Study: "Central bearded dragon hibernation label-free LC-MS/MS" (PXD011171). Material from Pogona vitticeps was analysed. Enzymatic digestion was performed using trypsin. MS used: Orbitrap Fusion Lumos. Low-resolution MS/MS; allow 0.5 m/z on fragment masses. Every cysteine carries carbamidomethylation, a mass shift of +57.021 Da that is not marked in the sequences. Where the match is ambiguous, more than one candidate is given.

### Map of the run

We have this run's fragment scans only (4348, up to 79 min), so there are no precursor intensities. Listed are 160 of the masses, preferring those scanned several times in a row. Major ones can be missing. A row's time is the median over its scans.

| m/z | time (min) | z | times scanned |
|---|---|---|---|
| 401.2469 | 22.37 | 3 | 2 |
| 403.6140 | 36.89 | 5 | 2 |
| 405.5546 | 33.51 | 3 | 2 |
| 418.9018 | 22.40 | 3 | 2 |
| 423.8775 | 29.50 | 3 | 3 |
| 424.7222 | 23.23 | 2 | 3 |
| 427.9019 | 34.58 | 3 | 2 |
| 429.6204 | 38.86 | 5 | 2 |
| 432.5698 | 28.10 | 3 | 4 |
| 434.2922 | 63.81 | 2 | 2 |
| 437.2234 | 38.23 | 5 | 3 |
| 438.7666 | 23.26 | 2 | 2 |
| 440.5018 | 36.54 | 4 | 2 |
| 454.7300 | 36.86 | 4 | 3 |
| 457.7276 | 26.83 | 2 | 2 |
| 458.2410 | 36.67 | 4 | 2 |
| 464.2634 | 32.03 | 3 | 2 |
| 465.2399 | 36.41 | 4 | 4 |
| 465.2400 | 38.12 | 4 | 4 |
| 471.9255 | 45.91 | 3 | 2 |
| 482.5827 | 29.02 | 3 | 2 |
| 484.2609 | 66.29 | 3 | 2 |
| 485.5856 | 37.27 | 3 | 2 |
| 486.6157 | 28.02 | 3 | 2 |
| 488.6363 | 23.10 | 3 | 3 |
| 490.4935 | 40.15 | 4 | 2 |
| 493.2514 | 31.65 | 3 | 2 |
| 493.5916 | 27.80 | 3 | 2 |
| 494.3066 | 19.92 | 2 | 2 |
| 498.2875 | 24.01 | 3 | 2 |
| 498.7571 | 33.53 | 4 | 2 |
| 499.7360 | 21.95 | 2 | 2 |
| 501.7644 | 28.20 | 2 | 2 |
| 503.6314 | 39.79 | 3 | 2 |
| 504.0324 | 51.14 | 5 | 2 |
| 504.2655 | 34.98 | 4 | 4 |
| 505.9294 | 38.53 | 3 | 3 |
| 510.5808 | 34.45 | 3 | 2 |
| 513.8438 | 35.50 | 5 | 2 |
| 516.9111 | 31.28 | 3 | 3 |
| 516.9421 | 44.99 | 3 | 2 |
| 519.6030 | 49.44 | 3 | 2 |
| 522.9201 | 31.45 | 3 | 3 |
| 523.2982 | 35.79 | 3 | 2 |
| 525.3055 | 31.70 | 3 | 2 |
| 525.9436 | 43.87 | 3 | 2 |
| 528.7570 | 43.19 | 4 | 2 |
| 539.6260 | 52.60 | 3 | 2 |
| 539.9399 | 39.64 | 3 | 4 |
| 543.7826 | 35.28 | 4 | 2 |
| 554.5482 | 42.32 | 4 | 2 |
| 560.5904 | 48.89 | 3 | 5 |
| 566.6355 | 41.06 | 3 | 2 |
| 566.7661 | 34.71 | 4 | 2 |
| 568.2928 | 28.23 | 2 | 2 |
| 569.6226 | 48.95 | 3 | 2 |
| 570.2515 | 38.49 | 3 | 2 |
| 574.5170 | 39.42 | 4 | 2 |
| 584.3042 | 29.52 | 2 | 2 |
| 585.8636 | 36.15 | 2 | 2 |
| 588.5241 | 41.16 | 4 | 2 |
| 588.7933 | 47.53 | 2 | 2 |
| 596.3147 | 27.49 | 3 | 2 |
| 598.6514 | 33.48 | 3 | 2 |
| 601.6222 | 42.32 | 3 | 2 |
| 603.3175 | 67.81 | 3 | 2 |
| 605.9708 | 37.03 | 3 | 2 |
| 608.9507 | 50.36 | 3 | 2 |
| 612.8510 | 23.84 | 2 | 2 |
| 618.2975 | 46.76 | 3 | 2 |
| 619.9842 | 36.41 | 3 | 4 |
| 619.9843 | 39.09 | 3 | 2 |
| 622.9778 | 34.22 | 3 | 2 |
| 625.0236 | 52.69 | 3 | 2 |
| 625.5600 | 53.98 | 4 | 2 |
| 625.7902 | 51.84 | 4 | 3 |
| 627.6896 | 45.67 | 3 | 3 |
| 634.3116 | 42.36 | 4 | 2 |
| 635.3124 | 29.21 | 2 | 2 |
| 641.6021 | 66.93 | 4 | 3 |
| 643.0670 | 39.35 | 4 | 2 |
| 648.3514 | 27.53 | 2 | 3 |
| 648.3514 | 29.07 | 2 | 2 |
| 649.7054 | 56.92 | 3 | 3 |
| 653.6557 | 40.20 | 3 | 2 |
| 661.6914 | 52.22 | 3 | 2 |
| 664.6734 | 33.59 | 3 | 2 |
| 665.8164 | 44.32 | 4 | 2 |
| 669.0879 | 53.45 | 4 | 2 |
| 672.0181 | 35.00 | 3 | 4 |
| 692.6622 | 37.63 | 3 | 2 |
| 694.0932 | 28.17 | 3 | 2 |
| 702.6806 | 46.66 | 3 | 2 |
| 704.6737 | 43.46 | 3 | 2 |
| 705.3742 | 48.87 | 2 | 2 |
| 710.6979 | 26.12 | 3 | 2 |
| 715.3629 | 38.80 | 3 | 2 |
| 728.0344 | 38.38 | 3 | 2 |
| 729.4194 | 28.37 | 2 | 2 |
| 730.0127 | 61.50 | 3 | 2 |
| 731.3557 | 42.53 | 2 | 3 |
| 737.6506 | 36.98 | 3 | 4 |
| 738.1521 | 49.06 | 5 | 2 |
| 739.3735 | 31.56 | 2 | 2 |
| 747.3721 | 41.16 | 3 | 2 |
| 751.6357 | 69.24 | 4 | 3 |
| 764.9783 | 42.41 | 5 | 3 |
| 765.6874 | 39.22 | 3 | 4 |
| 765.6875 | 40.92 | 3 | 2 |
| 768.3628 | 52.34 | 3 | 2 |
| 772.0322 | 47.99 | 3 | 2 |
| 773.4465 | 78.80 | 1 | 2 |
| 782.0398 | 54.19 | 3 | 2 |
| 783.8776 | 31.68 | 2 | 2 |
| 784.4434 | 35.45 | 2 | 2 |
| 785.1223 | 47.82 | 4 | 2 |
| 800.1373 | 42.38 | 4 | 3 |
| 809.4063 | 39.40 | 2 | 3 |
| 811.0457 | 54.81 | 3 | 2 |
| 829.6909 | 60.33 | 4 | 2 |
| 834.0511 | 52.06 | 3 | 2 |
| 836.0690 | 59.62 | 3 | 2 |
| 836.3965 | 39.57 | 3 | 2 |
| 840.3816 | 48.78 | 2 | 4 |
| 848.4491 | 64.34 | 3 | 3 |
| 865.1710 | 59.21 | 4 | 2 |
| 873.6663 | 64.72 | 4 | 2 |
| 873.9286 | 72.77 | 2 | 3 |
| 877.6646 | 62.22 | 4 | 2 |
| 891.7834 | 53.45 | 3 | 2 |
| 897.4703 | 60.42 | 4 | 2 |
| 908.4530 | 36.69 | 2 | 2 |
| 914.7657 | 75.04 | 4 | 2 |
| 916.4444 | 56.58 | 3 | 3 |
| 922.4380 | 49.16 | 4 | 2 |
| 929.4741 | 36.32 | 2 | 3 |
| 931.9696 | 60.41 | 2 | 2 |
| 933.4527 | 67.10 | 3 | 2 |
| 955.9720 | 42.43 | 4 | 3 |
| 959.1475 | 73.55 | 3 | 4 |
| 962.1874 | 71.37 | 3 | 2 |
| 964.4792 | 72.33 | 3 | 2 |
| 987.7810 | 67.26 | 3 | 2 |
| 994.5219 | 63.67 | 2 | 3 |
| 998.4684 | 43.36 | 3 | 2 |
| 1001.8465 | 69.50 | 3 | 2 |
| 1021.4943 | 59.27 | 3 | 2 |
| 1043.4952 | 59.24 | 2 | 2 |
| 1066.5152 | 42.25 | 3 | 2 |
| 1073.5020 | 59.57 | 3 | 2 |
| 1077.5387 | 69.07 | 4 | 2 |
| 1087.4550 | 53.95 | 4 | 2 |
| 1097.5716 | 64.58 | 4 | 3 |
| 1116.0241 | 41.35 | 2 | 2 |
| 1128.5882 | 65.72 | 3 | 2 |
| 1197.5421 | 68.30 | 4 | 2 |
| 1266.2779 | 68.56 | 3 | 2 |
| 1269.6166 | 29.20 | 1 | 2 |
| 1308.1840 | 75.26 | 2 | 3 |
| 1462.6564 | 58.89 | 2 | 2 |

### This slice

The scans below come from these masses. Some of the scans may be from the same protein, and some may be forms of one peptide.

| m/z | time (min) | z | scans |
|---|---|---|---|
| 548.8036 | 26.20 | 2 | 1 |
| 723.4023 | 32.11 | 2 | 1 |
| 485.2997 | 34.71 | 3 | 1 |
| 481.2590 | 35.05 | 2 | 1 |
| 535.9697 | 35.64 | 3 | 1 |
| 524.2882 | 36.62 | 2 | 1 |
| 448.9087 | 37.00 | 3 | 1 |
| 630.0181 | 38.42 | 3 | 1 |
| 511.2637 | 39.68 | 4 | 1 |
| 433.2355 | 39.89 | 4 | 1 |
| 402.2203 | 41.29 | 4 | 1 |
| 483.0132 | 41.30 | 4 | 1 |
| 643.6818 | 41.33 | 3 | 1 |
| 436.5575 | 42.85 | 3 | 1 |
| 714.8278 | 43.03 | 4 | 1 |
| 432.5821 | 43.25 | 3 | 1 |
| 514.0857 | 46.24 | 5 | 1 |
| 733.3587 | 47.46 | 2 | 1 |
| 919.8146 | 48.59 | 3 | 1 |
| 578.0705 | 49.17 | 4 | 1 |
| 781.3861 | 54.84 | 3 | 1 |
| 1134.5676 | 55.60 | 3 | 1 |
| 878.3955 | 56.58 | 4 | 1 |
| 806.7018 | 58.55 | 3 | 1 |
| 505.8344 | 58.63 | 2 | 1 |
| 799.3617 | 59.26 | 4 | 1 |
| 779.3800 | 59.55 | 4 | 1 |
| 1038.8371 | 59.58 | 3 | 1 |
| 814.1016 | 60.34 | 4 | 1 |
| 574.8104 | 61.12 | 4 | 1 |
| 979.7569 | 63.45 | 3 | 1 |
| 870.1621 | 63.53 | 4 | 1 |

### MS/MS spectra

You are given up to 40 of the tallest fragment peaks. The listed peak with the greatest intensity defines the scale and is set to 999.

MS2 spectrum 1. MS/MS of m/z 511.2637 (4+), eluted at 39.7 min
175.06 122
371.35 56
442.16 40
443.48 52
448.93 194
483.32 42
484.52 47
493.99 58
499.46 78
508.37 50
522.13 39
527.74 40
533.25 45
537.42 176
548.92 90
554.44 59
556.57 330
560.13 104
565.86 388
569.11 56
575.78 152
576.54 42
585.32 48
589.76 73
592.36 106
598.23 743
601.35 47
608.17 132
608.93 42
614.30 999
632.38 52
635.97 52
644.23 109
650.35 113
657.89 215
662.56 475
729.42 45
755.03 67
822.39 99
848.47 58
Peak annotations: none made
Plausible peptides: no confident match

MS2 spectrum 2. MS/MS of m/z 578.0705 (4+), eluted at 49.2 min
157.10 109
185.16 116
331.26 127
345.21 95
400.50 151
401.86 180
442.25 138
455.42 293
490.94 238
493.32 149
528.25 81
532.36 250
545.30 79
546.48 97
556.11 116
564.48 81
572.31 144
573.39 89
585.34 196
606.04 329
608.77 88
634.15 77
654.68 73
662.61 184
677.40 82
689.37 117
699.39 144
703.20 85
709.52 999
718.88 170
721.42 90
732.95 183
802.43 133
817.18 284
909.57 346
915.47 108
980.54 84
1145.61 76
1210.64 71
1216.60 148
Peak annotations: 157.10 [a2 or y1-H2O], 185.16 [b2], 442.25 [y12+++], 455.42 [y8++], 490.94 [y9++], 545.30 [y15+++], 546.48 [y10-H2O++], 585.34 [y5], 606.04 [y11++], 634.15 [y17+++], 662.61 [y12++], 677.40 [b6], 699.39 [y6], 709.52 [y19+++], 718.88 [y13++], 732.95 [y20+++], 817.18 [y15++], 909.57 [y8], 980.54 [y9], 1210.64 [y11]
Plausible peptides:
1. IAPEEHPVLLTEAPLNPKANR, 99%
Protein: a variant or close relative of Actin, alpha cardiac muscle 1 (ACTC1, A0A6J0T933)

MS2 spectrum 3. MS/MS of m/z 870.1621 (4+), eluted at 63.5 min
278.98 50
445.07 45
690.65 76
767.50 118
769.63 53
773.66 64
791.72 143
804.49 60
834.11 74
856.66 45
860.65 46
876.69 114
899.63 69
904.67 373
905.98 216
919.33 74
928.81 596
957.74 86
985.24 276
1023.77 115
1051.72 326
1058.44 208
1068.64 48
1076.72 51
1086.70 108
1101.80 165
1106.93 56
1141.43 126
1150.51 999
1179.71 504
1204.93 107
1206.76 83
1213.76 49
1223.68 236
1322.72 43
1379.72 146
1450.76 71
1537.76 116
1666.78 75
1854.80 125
Peak annotations: 767.50 [y21+++], 769.63 [y14++], 773.66 [b6-H2O], 791.72 [b6], 834.11 [y15++], 856.66 [y7], 876.69 [a7], 899.63 [y16++], 904.67 [b7], 919.33 [y17-H2O++], 957.74 [y8], 1023.77 [a8], 1051.72 [b8], 1058.44 [y19++], 1068.64 [y9-H2O], 1086.70 [y9], 1101.80 [y20++], 1141.43 [y21-H2O++], 1150.51 [y21++], 1179.71 [b9], 1206.76 [y10-NH3], 1223.68 [y10], 1322.72 [y11], 1379.72 [y12], 1450.76 [y13], 1537.76 [y14], 1854.80 [y17]
Plausible peptides:
1. FRCPETLFQPSFIGMESAGVHETTYNSIMK, 99%
Protein: a variant or close relative of Actin, alpha cardiac muscle 1 (ACTC1, A0A6J0T933)

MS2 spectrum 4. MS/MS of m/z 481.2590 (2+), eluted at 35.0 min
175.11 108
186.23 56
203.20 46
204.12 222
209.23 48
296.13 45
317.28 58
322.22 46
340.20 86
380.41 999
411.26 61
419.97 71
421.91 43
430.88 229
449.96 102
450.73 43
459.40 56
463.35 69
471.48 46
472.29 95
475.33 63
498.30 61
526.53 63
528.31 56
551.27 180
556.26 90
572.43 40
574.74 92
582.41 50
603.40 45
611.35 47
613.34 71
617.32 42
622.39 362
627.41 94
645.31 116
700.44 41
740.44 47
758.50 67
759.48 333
Peak annotations: 175.11 [a2], 203.20 [b2], 204.12 [y2], 317.28 [y3], 322.22 [b3-H2O], 340.20 [b3], 380.41 [y7++], 411.26 [b4], 430.88 [y8++], 472.29 [prec-H2O++], 498.30 [b5], 551.27 [y5], 617.32 [a6], 622.39 [y6], 627.41 [b6-H2O], 645.31 [b6], 740.44 [b7-H2O], 758.50 [b7], 759.48 [y7]
Plausible peptides:
1. TTHASFIGK, 99%
Protein: Protein-glutamine gamma-glutamyltransferase 2 (TGM2, A0ABM5G4V5)

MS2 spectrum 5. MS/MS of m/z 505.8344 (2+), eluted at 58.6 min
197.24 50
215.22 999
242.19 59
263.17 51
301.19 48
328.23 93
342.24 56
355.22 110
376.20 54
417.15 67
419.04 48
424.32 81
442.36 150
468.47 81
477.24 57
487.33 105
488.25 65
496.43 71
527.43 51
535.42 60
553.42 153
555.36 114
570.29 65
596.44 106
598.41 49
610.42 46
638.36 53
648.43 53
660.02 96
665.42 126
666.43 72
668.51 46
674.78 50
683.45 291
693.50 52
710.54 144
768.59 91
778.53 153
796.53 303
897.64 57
Peak annotations: 215.22 [y2], 301.19 [a3], 328.23 [y3], 424.32 [b4-H2O], 442.36 [b4], 527.43 [a5], 555.36 [b5], 665.42 [b6-H2O or y6-NH3], 683.45 [b6], 768.59 [a7], 778.53 [b7-H2O], 796.53 [b7], 897.64 [y8]
Plausible peptides:
1. LSKIIQLPV, 99%
Protein: Oligomycin sensitivity conferral protein (ATP5PO, A0ABM5FXS5)

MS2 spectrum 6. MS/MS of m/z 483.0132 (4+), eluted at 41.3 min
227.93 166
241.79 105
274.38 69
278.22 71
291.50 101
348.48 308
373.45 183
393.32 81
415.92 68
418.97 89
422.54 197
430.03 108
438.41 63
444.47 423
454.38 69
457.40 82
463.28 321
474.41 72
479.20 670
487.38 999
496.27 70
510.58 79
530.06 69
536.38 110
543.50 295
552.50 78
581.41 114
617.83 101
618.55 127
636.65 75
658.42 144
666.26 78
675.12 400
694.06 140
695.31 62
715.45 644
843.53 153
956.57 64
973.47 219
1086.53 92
Peak annotations: 241.79 [b4++], 274.38 [y2], 291.50 [b5++], 348.48 [b6++], 373.45 [y3], 422.54 [y8++], 430.03 [b7++], 444.47 [y4], 454.38 [a4], 463.28 [b12+++], 487.38 [b8++], 496.27 [b13+++], 536.38 [y10++], 543.50 [y5], 581.41 [b5], 617.83 [y11++], 636.65 [b11++], 658.42 [y6], 675.12 [y12++], 694.06 [b12++], 695.31 [b6], 715.45 [y7], 843.53 [y8 or y15++], 956.57 [y9], 973.47 [b8], 1086.53 [b9]
Plausible peptides:
1. SRTHVNYDIKGDVAVVR, 99%
Protein: enoyl-CoA hydratase (LOC110090547, A0A6J0VAI3)

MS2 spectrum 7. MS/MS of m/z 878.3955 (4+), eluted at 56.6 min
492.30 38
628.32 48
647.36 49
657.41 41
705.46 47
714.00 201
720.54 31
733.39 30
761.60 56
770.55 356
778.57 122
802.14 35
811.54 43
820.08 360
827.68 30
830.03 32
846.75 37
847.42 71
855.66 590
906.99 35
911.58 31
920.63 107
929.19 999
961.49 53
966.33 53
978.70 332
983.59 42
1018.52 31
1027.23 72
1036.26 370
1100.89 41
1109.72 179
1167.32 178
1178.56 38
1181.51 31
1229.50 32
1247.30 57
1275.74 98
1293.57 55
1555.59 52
Peak annotations: 492.30 [y7++], 628.32 [y4], 714.00 [y11++], 733.39 [b7], 770.55 [y12++], 778.57 [b14++ or y19+++], 820.08 [y13++], 847.42 [b8], 855.66 [y14++], 929.19 [y15++], 961.49 [b9], 978.70 [y16++], 983.59 [y7], 1018.52 [b10], 1036.26 [y17++], 1109.72 [y18++], 1167.32 [y19++], 1178.56 [b11], 1181.51 [y9-NH3], 1247.30 [y20++], 1275.74 [y21++], 1293.57 [b12], 1555.59 [b14]
Plausible peptides:
1. IKASEGM(ox)NNGCDFDVFAVINNNTPEEHRCR, 99%
Protein: Protein-glutamine gamma-glutamyltransferase 2 (TGM2, A0ABM5G4V5)

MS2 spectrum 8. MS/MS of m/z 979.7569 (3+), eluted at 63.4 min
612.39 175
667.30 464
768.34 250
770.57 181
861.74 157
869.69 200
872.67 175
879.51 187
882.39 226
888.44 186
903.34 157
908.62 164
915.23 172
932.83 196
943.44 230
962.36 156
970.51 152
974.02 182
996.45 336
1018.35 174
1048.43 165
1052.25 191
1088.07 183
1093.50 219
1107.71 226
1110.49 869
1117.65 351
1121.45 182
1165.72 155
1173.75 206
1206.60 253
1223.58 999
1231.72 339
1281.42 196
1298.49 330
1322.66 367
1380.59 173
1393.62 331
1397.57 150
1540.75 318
Peak annotations: 612.39 [y10++], 667.30 [y5], 768.34 [y6], 882.39 [y7], 903.34 [b9-H2O], 962.36 [b18-H2O++], 974.02 [prec-H2O+++], 996.45 [y8], 1018.35 [b10-H2O], 1093.50 [y9-NH3], 1110.49 [y9], 1117.65 [y19++], 1165.72 [y20-H2O++], 1206.60 [y10-NH3], 1223.58 [y10], 1231.72 [y21++], 1281.42 [b12-NH3], 1298.49 [b12], 1322.66 [y11], 1393.62 [y12], 1397.57 [b13], 1540.75 [y13]
Plausible peptides:
1. ASEGMNNGCDFDVFAVINNNTPEEHR, 90%
Protein: Protein-glutamine gamma-glutamyltransferase 2 (TGM2, A0ABM5G4V5)

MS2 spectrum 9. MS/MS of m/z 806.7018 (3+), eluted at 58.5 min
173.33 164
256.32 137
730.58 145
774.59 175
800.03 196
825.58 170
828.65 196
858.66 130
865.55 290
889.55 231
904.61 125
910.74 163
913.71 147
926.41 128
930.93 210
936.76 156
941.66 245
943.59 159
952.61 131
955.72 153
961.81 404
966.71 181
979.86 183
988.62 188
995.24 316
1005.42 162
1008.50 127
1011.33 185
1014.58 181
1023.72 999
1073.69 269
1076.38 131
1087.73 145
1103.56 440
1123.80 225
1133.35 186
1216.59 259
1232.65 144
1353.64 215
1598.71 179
Peak annotations: 800.03 [y14++], 825.58 [y7], 865.55 [y15++], 904.61 [b18-H2O++], 913.71 [b18++], 930.93 [y16++], 966.71 [y17++], 995.24 [y18++], 1014.58 [y19-H2O++], 1023.72 [y19++], 1103.56 [y9], 1123.80 [y21++], 1216.59 [y10], 1353.64 [y11], 1598.71 [y14]
Plausible peptides:
1. TATVGGAMMGSTHIYDMTTVMSR, 99%
Protein: Splicing factor 3B subunit 2 isoform X1 (SF3B2, A0ABM5F3N9)

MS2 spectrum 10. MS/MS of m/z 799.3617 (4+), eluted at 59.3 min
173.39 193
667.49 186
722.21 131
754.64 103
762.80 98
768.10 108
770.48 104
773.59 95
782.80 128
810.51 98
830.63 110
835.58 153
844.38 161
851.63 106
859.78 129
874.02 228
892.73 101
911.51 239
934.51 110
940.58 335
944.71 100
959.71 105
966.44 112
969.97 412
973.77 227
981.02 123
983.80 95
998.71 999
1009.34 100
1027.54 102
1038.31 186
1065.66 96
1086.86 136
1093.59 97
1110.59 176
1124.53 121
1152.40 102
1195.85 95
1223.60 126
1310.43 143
Compared with scan 8, this peptide measures about 257.17 Da heavier. Recurring here: scan 8's y5, y9 and y10.
Peak annotations: 667.49 [y5], 1009.34 [y17++], 1093.59 [y9-NH3], 1110.59 [y9], 1223.60 [y10]
Plausible peptides:
1. IKASEGM(ox)NNGCDFDVFAVINNNTPEEHR, 90%
Protein: Protein-glutamine gamma-glutamyltransferase 2 (TGM2, A0ABM5G4V5)

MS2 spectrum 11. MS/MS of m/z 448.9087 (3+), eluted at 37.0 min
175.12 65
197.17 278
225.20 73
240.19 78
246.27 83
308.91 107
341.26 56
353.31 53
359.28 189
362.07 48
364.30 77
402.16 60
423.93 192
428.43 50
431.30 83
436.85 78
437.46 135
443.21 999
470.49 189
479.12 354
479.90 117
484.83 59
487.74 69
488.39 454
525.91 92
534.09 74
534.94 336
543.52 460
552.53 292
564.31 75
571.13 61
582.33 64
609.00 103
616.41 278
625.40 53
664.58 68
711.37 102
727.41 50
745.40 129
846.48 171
Peak annotations: 175.12 [y1], 225.20 [b2-NH3], 246.27 [y2], 308.91 [y5++], 341.26 [y3-H2O], 353.31 [b3-H2O], 359.28 [y3], 364.30 [y6-H2O++], 423.93 [y7++], 443.21 [prec-H2O+++], 484.83 [b8-H2O++], 487.74 [y8++], 488.39 [y4], 543.52 [y9-H2O++], 552.53 [y9++], 582.33 [b5-H2O], 609.00 [y10++], 616.41 [y5], 711.37 [b6-H2O], 727.41 [y6-H2O], 745.40 [y6], 846.48 [y7]
Plausible peptides:
1. QLEQTEKELAR, 99%
Protein: Oligomycin sensitivity conferral protein (ATP5PO, A0ABM5FXS5)

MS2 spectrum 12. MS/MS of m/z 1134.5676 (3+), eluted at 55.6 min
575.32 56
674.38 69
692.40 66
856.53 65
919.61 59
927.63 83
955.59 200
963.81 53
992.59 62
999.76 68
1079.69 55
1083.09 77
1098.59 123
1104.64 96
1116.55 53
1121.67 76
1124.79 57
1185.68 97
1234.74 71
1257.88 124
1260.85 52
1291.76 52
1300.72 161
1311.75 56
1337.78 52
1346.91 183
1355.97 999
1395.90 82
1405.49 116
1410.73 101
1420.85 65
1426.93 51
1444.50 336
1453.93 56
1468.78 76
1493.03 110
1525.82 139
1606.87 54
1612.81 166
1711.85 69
Peak annotations: 575.32 [b6-H2O], 674.38 [b7-H2O], 692.40 [b7], 856.53 [y16++], 919.61 [y7], 1104.64 [y9], 1185.68 [y23++ or y10-H2O], 1257.88 [y25++], 1300.72 [y11], 1346.91 [y27-H2O++], 1355.97 [y27++], 1405.49 [y28++], 1468.78 [y13], 1525.82 [y14], 1612.81 [y15], 1711.85 [y16]
Plausible peptides:
1. GTSFEAVPVSGGSASVEKVSGPAPVGQSEWLEQK, 90%
Protein: Electron transfer flavoprotein subunit alpha (ETFA, A0ABM5EZ01)

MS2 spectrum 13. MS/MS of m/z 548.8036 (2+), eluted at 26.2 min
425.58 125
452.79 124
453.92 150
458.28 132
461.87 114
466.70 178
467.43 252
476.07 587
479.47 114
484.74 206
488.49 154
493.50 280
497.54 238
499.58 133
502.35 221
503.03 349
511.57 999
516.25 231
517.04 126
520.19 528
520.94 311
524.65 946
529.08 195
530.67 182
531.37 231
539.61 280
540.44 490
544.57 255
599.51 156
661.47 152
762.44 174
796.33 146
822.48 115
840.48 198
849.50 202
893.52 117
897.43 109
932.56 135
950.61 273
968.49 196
Peak annotations: none made
Plausible peptides: none found

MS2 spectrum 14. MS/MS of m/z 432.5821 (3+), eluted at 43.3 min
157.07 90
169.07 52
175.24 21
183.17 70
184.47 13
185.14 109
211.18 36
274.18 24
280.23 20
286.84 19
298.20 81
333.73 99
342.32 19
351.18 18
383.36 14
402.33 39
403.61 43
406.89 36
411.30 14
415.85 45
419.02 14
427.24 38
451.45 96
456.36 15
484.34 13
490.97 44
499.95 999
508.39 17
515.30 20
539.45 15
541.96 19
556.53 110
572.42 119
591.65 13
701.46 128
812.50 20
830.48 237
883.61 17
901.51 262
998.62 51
Peak annotations: 157.07 [a2 or y1-H2O], 175.24 [y1], 185.14 [b2], 274.18 [y2], 298.20 [b3 or b6++], 333.73 [y9+++], 402.33 [y3], 403.61 [y11+++], 406.89 [y7-H2O++], 415.85 [y7++], 451.45 [y8++], 490.97 [y9-H2O++], 499.95 [y9++], 556.53 [y10++], 572.42 [y5], 701.46 [y6], 812.50 [y7-H2O], 830.48 [y7], 901.51 [y8], 998.62 [y9]
Plausible peptides:
1. SPLPAEEGLKVR, 99%
Protein: Protein-glutamine gamma-glutamyltransferase 2 (TGM2, A0ABM5G4V5)

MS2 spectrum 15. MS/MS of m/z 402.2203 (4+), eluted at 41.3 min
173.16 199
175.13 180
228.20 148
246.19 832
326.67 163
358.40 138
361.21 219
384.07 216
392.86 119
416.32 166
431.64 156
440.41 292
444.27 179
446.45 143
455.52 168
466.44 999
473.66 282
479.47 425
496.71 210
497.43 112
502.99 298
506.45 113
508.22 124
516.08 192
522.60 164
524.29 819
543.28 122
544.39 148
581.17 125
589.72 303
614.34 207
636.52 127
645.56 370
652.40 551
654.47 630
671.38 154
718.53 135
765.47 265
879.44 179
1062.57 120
Peak annotations: 175.13 [y1], 228.20 [y2-H2O], 246.19 [y2], 326.67 [y5++], 361.21 [y3], 440.41 [y7++], 479.47 [y12+++], 496.71 [y8++], 524.29 [y4], 589.72 [y10++], 614.34 [b6], 645.56 [y11-H2O++], 652.40 [y5], 654.47 [y11++], 718.53 [y12++], 765.47 [y6], 879.44 [y7]
Plausible peptides:
1. AVKEGELNLKYDAR, 99%
Protein: Protein-glutamine gamma-glutamyltransferase 2 (TGM2, A0ABM5G4V5)

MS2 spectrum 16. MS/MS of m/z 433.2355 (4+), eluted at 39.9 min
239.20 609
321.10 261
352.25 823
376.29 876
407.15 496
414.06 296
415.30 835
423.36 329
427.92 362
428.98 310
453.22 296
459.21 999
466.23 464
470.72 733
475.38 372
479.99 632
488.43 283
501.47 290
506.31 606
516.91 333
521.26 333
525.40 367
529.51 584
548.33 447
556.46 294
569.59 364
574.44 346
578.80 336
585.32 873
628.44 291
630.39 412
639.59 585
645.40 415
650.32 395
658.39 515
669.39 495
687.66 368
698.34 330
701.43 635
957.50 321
Peak annotations: 376.29 [y4], 414.06 [y9-H2O++], 466.23 [y10++], 475.38 [y5], 516.91 [y11++], 556.46 [y6-H2O], 574.44 [y6], 578.80 [b11++], 585.32 [b5], 628.44 [b12++ or y7-NH3], 645.40 [y7], 698.34 [b6], 957.50 [b9]
Plausible peptides:
1. SDRPELTSAKAVVSGGR, 99%
Protein: Electron transfer flavoprotein subunit alpha (ETFA, A0ABM5EZ01)

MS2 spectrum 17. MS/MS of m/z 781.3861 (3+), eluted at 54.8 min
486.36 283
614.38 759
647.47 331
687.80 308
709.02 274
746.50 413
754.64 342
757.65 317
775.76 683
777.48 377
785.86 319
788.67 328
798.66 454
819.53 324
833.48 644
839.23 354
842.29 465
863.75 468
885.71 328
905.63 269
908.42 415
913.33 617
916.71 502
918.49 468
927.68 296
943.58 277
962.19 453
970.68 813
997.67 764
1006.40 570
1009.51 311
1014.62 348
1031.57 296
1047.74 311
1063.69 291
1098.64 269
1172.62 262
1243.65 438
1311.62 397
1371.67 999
Peak annotations: 614.38 [y6], 709.02 [b14-H2O++], 775.76 [prec-H2O+++], 777.48 [y7], 819.53 [y16++], 908.42 [y8], 913.33 [b17++], 918.49 [b8], 1009.51 [y9], 1031.57 [b9], 1098.64 [y21-H2O++], 1311.62 [y13]
Plausible peptides:
1. KDLYANNVLSGGTTMYPGIGDR, 90%
Protein: a variant or close relative of Actin, alpha cardiac muscle 1 (ACTC1, A0A6J0T933)

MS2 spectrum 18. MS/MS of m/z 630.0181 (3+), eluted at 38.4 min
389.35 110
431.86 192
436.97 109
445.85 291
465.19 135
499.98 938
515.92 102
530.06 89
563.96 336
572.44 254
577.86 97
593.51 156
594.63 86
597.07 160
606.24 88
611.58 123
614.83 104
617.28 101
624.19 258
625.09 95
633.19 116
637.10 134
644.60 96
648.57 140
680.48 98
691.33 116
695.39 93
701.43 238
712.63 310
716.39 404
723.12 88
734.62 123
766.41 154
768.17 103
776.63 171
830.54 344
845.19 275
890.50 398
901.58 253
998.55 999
Compared with scan 14, this peptide measures about 592.31 Da heavier. Recurring here: scan 14's y5, y6, y7, y8, y9 and y9++.
Peak annotations: 389.35 [b7++], 445.85 [b8++], 465.19 [b4], 499.98 [y9++], 530.06 [b10++], 563.96 [y15+++], 572.44 [y5], 624.19 [prec-H2O+++], 648.57 [y12++], 680.48 [b6], 701.43 [y6], 712.63 [y13++], 776.63 [y14++], 830.54 [y7], 845.19 [y15++], 890.50 [b8], 901.58 [y8], 998.55 [y9]
Plausible peptides:
1. AQHQKSPLPAEEGLKVR, 99%
Protein: Protein-glutamine gamma-glutamyltransferase 2 (TGM2, A0ABM5G4V5)

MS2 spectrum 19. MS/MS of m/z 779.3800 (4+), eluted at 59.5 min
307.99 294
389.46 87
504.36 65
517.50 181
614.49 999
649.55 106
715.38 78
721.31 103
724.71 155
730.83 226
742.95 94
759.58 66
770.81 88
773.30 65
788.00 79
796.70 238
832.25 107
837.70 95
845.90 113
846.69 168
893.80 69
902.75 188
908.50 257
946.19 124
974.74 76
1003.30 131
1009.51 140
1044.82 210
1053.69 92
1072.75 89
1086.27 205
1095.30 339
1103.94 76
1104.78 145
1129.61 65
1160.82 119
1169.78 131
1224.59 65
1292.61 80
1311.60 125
Against scan 17, the neutral mass is about 772.35 Da heavier. Recurring here: that scan's y6, y8, y9 and y13.
Peak annotations: 307.99 [y6++], 504.36 [b4], 517.50 [y5], 614.49 [y6], 759.58 [y7-H2O], 773.30 [b6], 796.70 [b13++], 845.90 [b14++], 902.75 [b15++], 908.50 [y8], 946.19 [b16++], 974.74 [b17++], 1003.30 [b18++], 1009.51 [y9], 1044.82 [b19-H2O++], 1053.69 [b19++], 1095.30 [b20-H2O++], 1103.94 [b20++], 1129.61 [b9], 1160.82 [b21-H2O++], 1169.78 [b21++], 1224.59 [y12], 1292.61 [b10], 1311.60 [y13]
Plausible peptides:
1. CDIDIRKDLYANNVLSGGTTMYPGIGDR, 99%
Protein: a variant or close relative of Actin, alpha cardiac muscle 1 (ACTC1, A0A6J0T933)

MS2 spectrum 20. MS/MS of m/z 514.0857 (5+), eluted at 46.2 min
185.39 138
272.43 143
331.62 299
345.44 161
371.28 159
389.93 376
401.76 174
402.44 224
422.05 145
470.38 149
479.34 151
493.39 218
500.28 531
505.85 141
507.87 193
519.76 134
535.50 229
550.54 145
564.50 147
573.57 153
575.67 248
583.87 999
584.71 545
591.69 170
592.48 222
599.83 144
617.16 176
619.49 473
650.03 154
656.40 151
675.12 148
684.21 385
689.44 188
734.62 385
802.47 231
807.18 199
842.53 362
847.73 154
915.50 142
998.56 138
Against scan 2, the neutral mass is about 257.14 Da heavier. Moved by the same mass, divided by the ion's charge: that scan's y5 to 842.53 (y7 here), y8++ to 583.87 (y10++ here), y9++ to 619.49 (y11++ here), y11++ to 734.62 (y13++ here), y13++ to 847.73 (y15++ here).
Peak annotations: 535.50 [y9++], 550.54 [b10++], 583.87 [y10++], 617.16 [y5], 619.49 [y11++], 656.40 [b12-H2O++], 684.21 [y12++], 734.62 [y13++], 842.53 [y7], 847.73 [y15++]
Plausible peptides:
1. IAPEEHPVLLTEAPLNPKANREK, 99%
Protein: a variant or close relative of Actin, alpha cardiac muscle 1 (ACTC1, A0A6J0T933)

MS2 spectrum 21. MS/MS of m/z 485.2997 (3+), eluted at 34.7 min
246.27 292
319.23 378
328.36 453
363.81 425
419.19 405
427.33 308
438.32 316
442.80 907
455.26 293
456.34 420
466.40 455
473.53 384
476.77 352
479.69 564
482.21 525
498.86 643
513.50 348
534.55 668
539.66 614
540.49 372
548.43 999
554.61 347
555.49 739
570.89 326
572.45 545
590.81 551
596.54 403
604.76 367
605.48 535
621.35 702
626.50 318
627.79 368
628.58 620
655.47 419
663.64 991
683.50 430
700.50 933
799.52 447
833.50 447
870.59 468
Peak annotations: 246.27 [y2], 328.36 [b7++ or b4], 456.34 [b5], 479.69 [prec-H2O+++], 498.86 [b10++], 548.43 [b11++], 572.45 [y5], 655.47 [b7], 663.64 [y12++], 700.50 [y6], 799.52 [y7], 870.59 [y8]
Plausible peptides:
1. GAAKQKAVQNVLVK, 99%
Protein: Oligomycin sensitivity conferral protein (ATP5PO, A0ABM5FXS5)

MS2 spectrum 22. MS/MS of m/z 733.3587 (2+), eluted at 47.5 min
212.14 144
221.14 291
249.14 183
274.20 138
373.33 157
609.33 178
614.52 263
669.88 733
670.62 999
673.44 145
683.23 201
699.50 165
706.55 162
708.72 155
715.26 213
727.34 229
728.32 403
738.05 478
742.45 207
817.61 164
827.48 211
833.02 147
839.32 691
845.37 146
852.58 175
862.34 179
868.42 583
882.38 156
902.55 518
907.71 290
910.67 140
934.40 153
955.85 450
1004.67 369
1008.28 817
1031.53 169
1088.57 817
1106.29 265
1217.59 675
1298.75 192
Peak annotations: 221.14 [a2], 249.14 [b2], 274.20 [y2], 373.33 [y3], 609.33 [y10++], 614.52 [y5], 742.45 [y6], 902.55 [y7], 1031.53 [y8], 1088.57 [y9], 1217.59 [y10]
Plausible peptides:
1. TFEGECQQLVVR, 99%
Protein: Protein-glutamine gamma-glutamyltransferase 2 (TGM2, A0ABM5G4V5)

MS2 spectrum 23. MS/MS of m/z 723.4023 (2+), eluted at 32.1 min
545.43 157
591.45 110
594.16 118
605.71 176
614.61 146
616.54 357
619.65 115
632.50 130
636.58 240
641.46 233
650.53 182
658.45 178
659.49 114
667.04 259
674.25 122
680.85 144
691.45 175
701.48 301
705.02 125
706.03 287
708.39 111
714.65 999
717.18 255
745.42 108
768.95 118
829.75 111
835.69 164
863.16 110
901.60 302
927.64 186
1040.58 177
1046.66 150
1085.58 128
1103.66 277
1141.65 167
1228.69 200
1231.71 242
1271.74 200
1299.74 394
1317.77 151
Peak annotations: 545.43 [b5], 616.54 [y11++], 650.53 [b12++], 667.04 [y12++], 701.48 [b6], 714.65 [prec-H2O++], 745.42 [y7], 901.60 [y8], 927.64 [b8], 1040.58 [b9], 1085.58 [y10-H2O], 1103.66 [y10], 1141.65 [b10], 1228.69 [b11], 1231.71 [y11], 1271.74 [a12], 1299.74 [b12]
Plausible peptides:
1. LTKSDRPELTSAK, 99%
Protein: Electron transfer flavoprotein subunit alpha (ETFA, A0ABM5EZ01)

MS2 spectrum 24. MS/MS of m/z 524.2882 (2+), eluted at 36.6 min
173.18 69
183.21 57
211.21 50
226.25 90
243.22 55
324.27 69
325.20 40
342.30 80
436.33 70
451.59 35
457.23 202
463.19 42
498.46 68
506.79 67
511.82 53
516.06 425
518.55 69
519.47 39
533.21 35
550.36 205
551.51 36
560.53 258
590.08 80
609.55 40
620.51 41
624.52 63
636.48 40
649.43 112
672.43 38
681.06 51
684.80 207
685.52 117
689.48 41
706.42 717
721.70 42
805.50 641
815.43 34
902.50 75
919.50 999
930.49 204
Peak annotations: 226.25 [b2-NH3], 243.22 [b2], 324.27 [b3-H2O], 342.30 [b3], 436.33 [y3-NH3], 689.48 [y5-NH3], 706.42 [y5], 805.50 [y6], 902.50 [y7-NH3], 919.50 [y7]
Plausible peptides:
1. KNVPRDYR, 75%
Protein: Sperm-associated antigen 1 isoform X1 (SPAG1, A0A6J0T4H0), if the peptide is right

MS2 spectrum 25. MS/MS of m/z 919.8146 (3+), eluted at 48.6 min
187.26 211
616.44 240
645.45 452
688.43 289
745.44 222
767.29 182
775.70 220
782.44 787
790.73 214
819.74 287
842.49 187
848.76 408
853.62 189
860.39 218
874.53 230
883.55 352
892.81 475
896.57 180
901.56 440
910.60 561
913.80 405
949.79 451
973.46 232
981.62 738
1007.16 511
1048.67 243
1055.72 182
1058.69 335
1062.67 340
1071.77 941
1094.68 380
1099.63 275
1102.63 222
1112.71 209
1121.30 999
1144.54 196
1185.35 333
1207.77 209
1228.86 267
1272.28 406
Peak annotations: 187.26 [a2], 616.44 [b6], 645.45 [y6], 745.44 [b7], 767.29 [b14-H2O++ or b14-NH3++], 782.44 [y7], 790.73 [y21+++ or y14-NH3++], 819.74 [y22+++], 842.49 [b8-H2O], 848.76 [y23+++], 860.39 [b8], 892.81 [y16++], 910.60 [y8], 913.80 [prec-H2O+++], 949.79 [y17++], 973.46 [b9], 981.62 [y9], 1007.16 [y18++], 1071.77 [y19++], 1094.68 [y10], 1121.30 [y20++], 1144.54 [b11-NH3], 1185.35 [y21++], 1207.77 [y11], 1228.86 [y22++], 1272.28 [y23++]
Plausible peptides:
1. TLSSKVEDLSTCNDLIAKHGTALQR, 99%
Protein: Oxysterol-binding protein (OSBP, A0A6J0TPB3)

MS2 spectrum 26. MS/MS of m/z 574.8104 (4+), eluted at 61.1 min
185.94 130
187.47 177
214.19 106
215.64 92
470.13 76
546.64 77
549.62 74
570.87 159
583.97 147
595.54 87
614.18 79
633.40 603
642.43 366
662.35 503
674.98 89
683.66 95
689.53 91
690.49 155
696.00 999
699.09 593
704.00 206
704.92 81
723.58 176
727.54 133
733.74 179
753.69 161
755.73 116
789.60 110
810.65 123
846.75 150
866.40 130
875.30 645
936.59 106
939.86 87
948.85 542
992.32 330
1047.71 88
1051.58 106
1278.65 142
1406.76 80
Peak annotations: 583.97 [y16+++], 595.54 [y5], 614.18 [b12-H2O++], 704.00 [y12++], 723.58 [y6], 753.69 [y13++], 846.75 [y15++], 875.30 [y16++], 936.59 [y8], 948.85 [y17++], 992.32 [y18++], 1051.58 [y9], 1278.65 [y11], 1406.76 [y12]
Plausible peptides:
1. VLTSFGDAVKNLDNVKETFAK, 99%
Protein: Hemoglobin subunit beta-2-like (LOC140701279, A0ABM5FVK9) (or a close relative)

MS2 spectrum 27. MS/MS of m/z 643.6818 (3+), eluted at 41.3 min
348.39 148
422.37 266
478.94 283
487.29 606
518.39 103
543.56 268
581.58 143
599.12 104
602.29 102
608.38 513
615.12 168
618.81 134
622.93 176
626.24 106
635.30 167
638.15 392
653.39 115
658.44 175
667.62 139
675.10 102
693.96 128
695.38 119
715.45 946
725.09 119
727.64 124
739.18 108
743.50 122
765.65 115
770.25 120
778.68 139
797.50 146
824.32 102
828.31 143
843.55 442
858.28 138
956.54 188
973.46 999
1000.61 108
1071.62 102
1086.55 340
Same neutral mass as scan 6, at another charge and at about the same time. Recurring here: scan 6's b8++, b9, b12++, y6, y7, y8++, y9 and y12++.
Peak annotations: 348.39 [b6++], 422.37 [y8++], 478.94 [y9++], 487.29 [b8++], 658.44 [y6], 675.10 [y12++], 693.96 [b12++], 695.38 [b6], 715.45 [y7], 743.50 [b13++], 828.31 [b15++], 843.55 [y8 or y15++], 956.54 [y9], 973.46 [b8], 1071.62 [y10], 1086.55 [b9]
Plausible peptides:
1. SRTHVNYDIKGDVAVVR, 99%
Protein: enoyl-CoA hydratase (LOC110090547, A0A6J0VAI3)

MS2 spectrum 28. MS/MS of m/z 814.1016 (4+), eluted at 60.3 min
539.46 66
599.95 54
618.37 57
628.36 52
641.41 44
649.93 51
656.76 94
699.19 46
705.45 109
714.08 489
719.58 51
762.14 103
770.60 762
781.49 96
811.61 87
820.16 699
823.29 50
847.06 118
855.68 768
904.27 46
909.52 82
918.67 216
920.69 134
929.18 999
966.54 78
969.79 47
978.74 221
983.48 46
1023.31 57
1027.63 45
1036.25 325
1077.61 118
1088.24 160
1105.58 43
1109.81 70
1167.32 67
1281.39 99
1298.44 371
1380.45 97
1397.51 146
Relative to scan 8, this peptide measures about 316.13 Da heavier. Recurring here: scan 8's b12 and b13. Shifted by that mass, divided by the ion's charge: that scan's y5 to 983.48 (y7 here), y10++ to 770.60 (y12++ here).
Peak annotations: 599.95 [y9++], 628.36 [y4], 656.76 [y10++], 714.08 [y11++], 770.60 [y12++], 820.16 [y13++], 855.68 [y14++], 904.27 [b9-NH3], 929.18 [y15++], 966.54 [y7-NH3], 978.74 [y16++], 983.48 [y7], 1036.25 [b10 or y17++], 1109.81 [y18++], 1167.32 [y19++], 1281.39 [b12-NH3], 1298.44 [b12], 1380.45 [b13-NH3 or y23-H2O++], 1397.51 [b13]
Plausible peptides:
1. ASEGMNNGCDFDVFAVINNNTPEEHRCR, 90%
Protein: Protein-glutamine gamma-glutamyltransferase 2 (TGM2, A0ABM5G4V5)

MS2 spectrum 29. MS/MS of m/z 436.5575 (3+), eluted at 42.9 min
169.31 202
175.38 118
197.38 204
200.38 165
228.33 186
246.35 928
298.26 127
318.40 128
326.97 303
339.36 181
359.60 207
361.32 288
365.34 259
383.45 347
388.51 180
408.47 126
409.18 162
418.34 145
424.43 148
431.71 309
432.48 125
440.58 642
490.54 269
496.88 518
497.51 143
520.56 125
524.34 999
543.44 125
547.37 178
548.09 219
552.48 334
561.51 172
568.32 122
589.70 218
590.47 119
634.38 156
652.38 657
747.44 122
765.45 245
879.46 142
Compared with scan 15, the neutral mass is about 298.20 Da lighter. Shared peaks include scan 15's y3, y4, y5, y5++, y6, y7, y7++ and y8++.
Peak annotations: 175.38 [y1], 246.35 [y2], 298.26 [b3-H2O], 326.97 [y5++], 361.32 [y3], 383.45 [y6++], 440.58 [y7++], 496.88 [y8++], 524.34 [y4], 543.44 [b5], 552.48 [y9-H2O++], 561.51 [y9++], 652.38 [y5], 765.45 [y6], 879.46 [y7]
Plausible peptides:
1. EGELNLKYDAR, 99%
Protein: Protein-glutamine gamma-glutamyltransferase 2 (TGM2, A0ABM5G4V5)

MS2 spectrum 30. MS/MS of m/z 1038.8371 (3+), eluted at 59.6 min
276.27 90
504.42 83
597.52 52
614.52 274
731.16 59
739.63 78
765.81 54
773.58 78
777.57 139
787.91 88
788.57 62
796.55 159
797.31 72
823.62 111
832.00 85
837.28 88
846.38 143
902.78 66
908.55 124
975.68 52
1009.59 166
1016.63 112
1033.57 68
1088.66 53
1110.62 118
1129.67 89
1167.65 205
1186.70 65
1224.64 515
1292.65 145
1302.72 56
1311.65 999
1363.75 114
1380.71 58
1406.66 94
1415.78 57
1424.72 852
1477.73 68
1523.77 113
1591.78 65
The same neutral mass as scan 19, in a different charge state and at about the same time. Recurring here: scan 19's b13++, b14++, b15++, y6, y8, y9, y12 and y13.
Peak annotations: 276.27 [b2], 504.42 [b4], 597.52 [y6-NH3], 614.52 [y6], 739.63 [b12++], 773.58 [b6], 777.57 [y7], 796.55 [b13++], 837.28 [b14-H2O++], 846.38 [b14++], 902.78 [b15++], 908.55 [y8], 1009.59 [y9], 1016.63 [b8], 1110.62 [y10], 1129.67 [b9], 1167.65 [y11], 1224.64 [y12], 1292.65 [b10], 1311.65 [y13], 1363.75 [b11 or y25++], 1424.72 [y14], 1477.73 [b12], 1523.77 [y15], 1591.78 [b13]
Plausible peptides:
1. CDIDIRKDLYANNVLSGGTTMYPGIGDR, 99%
Protein: a variant or close relative of Actin, alpha cardiac muscle 1 (ACTC1, A0A6J0T933)

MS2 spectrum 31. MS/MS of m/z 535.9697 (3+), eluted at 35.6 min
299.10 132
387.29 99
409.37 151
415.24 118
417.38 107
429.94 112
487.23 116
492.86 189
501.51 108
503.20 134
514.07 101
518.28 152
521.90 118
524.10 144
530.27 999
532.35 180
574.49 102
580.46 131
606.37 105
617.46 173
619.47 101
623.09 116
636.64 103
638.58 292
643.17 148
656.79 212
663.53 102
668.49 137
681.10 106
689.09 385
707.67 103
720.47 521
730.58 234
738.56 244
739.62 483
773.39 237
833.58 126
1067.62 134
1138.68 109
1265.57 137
Peak annotations: 387.29 [b7++ or b11+++], 417.38 [y8++], 518.28 [y5-NH3], 530.27 [prec-H2O+++], 636.64 [b12++], 638.58 [y12++], 663.53 [y6], 689.09 [y13++], 720.47 [y7], 730.58 [b14++ or y14-H2O++], 739.62 [y14++], 773.39 [b7], 833.58 [y8], 1067.62 [y10], 1138.68 [y11]
Plausible peptides:
1. KTTHASFIGKSISTK, 99%
Protein: Protein-glutamine gamma-glutamyltransferase 2 (TGM2, A0ABM5G4V5)

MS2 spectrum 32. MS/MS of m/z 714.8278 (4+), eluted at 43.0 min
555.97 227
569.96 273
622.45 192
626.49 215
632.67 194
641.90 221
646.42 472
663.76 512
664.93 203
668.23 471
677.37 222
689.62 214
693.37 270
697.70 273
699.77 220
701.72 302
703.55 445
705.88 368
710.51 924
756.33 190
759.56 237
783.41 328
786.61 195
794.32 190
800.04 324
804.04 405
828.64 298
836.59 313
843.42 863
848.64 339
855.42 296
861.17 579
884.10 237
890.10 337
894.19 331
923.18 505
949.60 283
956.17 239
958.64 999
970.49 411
Peak annotations: 569.96 [b10++], 622.45 [y6], 626.49 [b11++], 759.56 [y7], 800.04 [y21+++], 836.59 [b15++], 861.17 [y23+++], 970.49 [y9]
Plausible peptides:
1. STSPSHDECHLSVFSNTPNHTSLSSK, 90%
Protein: Muscular LMNA-interacting protein isoform X1 (MLIP, A0ABM5GFS7)

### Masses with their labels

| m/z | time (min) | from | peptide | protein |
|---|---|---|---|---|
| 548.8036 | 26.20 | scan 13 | unassigned | - |
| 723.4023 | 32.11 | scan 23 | LTKSDRPELTSAK | ETFA |
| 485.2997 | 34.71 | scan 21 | GAAKQKAVQNVLVK | ATP5PO |
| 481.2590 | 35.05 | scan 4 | TTHASFIGK | TGM2 |
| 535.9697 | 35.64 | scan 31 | KTTHASFIGKSISTK | TGM2 |
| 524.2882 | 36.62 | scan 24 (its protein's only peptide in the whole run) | KNVPRDYR (uncertain) | SPAG1, if the peptide is right (rests on one peptide) |
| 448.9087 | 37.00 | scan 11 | QLEQTEKELAR | ATP5PO |
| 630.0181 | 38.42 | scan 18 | AQHQKSPLPAEEGLKVR | TGM2 |
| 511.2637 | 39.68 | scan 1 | unassigned | - |
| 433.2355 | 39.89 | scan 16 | SDRPELTSAKAVVSGGR | ETFA |
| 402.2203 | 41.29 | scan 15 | AVKEGELNLKYDAR | TGM2 |
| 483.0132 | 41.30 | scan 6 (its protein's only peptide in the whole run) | SRTHVNYDIKGDVAVVR | enoyl-CoA hydratase (A0A6J0VAI3) (rests on one peptide) |
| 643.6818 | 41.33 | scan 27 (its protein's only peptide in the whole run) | SRTHVNYDIKGDVAVVR | enoyl-CoA hydratase (A0A6J0VAI3) (rests on one peptide) |
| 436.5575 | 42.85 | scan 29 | EGELNLKYDAR | TGM2 |
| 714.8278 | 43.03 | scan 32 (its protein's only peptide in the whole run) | STSPSHDECHLSVFSNTPNHTSLSSK | MLIP (rests on one peptide) |
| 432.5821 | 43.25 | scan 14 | SPLPAEEGLKVR | TGM2 |
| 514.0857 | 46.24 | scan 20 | IAPEEHPVLLTEAPLNPKANREK | a variant or close relative of ACTC1 |
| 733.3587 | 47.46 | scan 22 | TFEGECQQLVVR | TGM2 |
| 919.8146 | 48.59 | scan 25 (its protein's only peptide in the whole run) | TLSSKVEDLSTCNDLIAKHGTALQR | OSBP (rests on one peptide) |
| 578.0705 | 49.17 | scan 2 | IAPEEHPVLLTEAPLNPKANR | a variant or close relative of ACTC1 |
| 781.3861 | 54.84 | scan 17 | KDLYANNVLSGGTTMYPGIGDR | a variant or close relative of ACTC1 |
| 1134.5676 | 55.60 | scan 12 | GTSFEAVPVSGGSASVEKVSGPAPVGQSEWLEQK | ETFA |
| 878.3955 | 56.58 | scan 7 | IKASEGM(ox)NNGCDFDVFAVINNNTPEEHRCR | TGM2 |
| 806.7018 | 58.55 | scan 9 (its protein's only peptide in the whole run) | TATVGGAMMGSTHIYDMTTVMSR | SF3B2 (rests on one peptide) |
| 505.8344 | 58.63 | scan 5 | LSKIIQLPV | ATP5PO |
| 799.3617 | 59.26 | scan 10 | IKASEGM(ox)NNGCDFDVFAVINNNTPEEHR | TGM2 |
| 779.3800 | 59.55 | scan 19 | CDIDIRKDLYANNVLSGGTTMYPGIGDR | a variant or close relative of ACTC1 |
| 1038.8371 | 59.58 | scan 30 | CDIDIRKDLYANNVLSGGTTMYPGIGDR | a variant or close relative of ACTC1 |
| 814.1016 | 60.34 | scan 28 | ASEGMNNGCDFDVFAVINNNTPEEHRCR | TGM2 |
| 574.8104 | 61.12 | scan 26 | VLTSFGDAVKNLDNVKETFAK | Hemoglobin subunit beta-2-like (A0ABM5FVK9) (or a close relative) |
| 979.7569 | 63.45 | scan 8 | ASEGMNNGCDFDVFAVINNNTPEEHR | TGM2 |
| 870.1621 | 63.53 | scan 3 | FRCPETLFQPSFIGMESAGVHETTYNSIMK | a variant or close relative of ACTC1 |

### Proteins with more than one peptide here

- Scans 2, 3, 17, 19, 20 and 30: 5 peptides of Actin, alpha cardiac muscle 1 (ACTC1, A0A6J0T933) or of its close relatives.
- Scans 4, 7, 8, 10, 14, 15, 18, 22, 28, 29 and 31: 11 peptides of Protein-glutamine gamma-glutamyltransferase 2 (TGM2, A0ABM5G4V5). These scans cover residues 23-34, 378-391, 414-428 and 458-504 of its 687 residues.
- Scans 5, 11 and 21: 3 peptides of Oligomycin sensitivity conferral protein (ATP5PO, A0ABM5FXS5). These scans cover residues 52-62, 83-96 and 203-211 of its 211 residues.
- Scans 12, 16 and 23: 3 peptides of Electron transfer flavoprotein subunit alpha (ETFA, A0ABM5EZ01). These scans cover residues 175-228 of its 337 residues.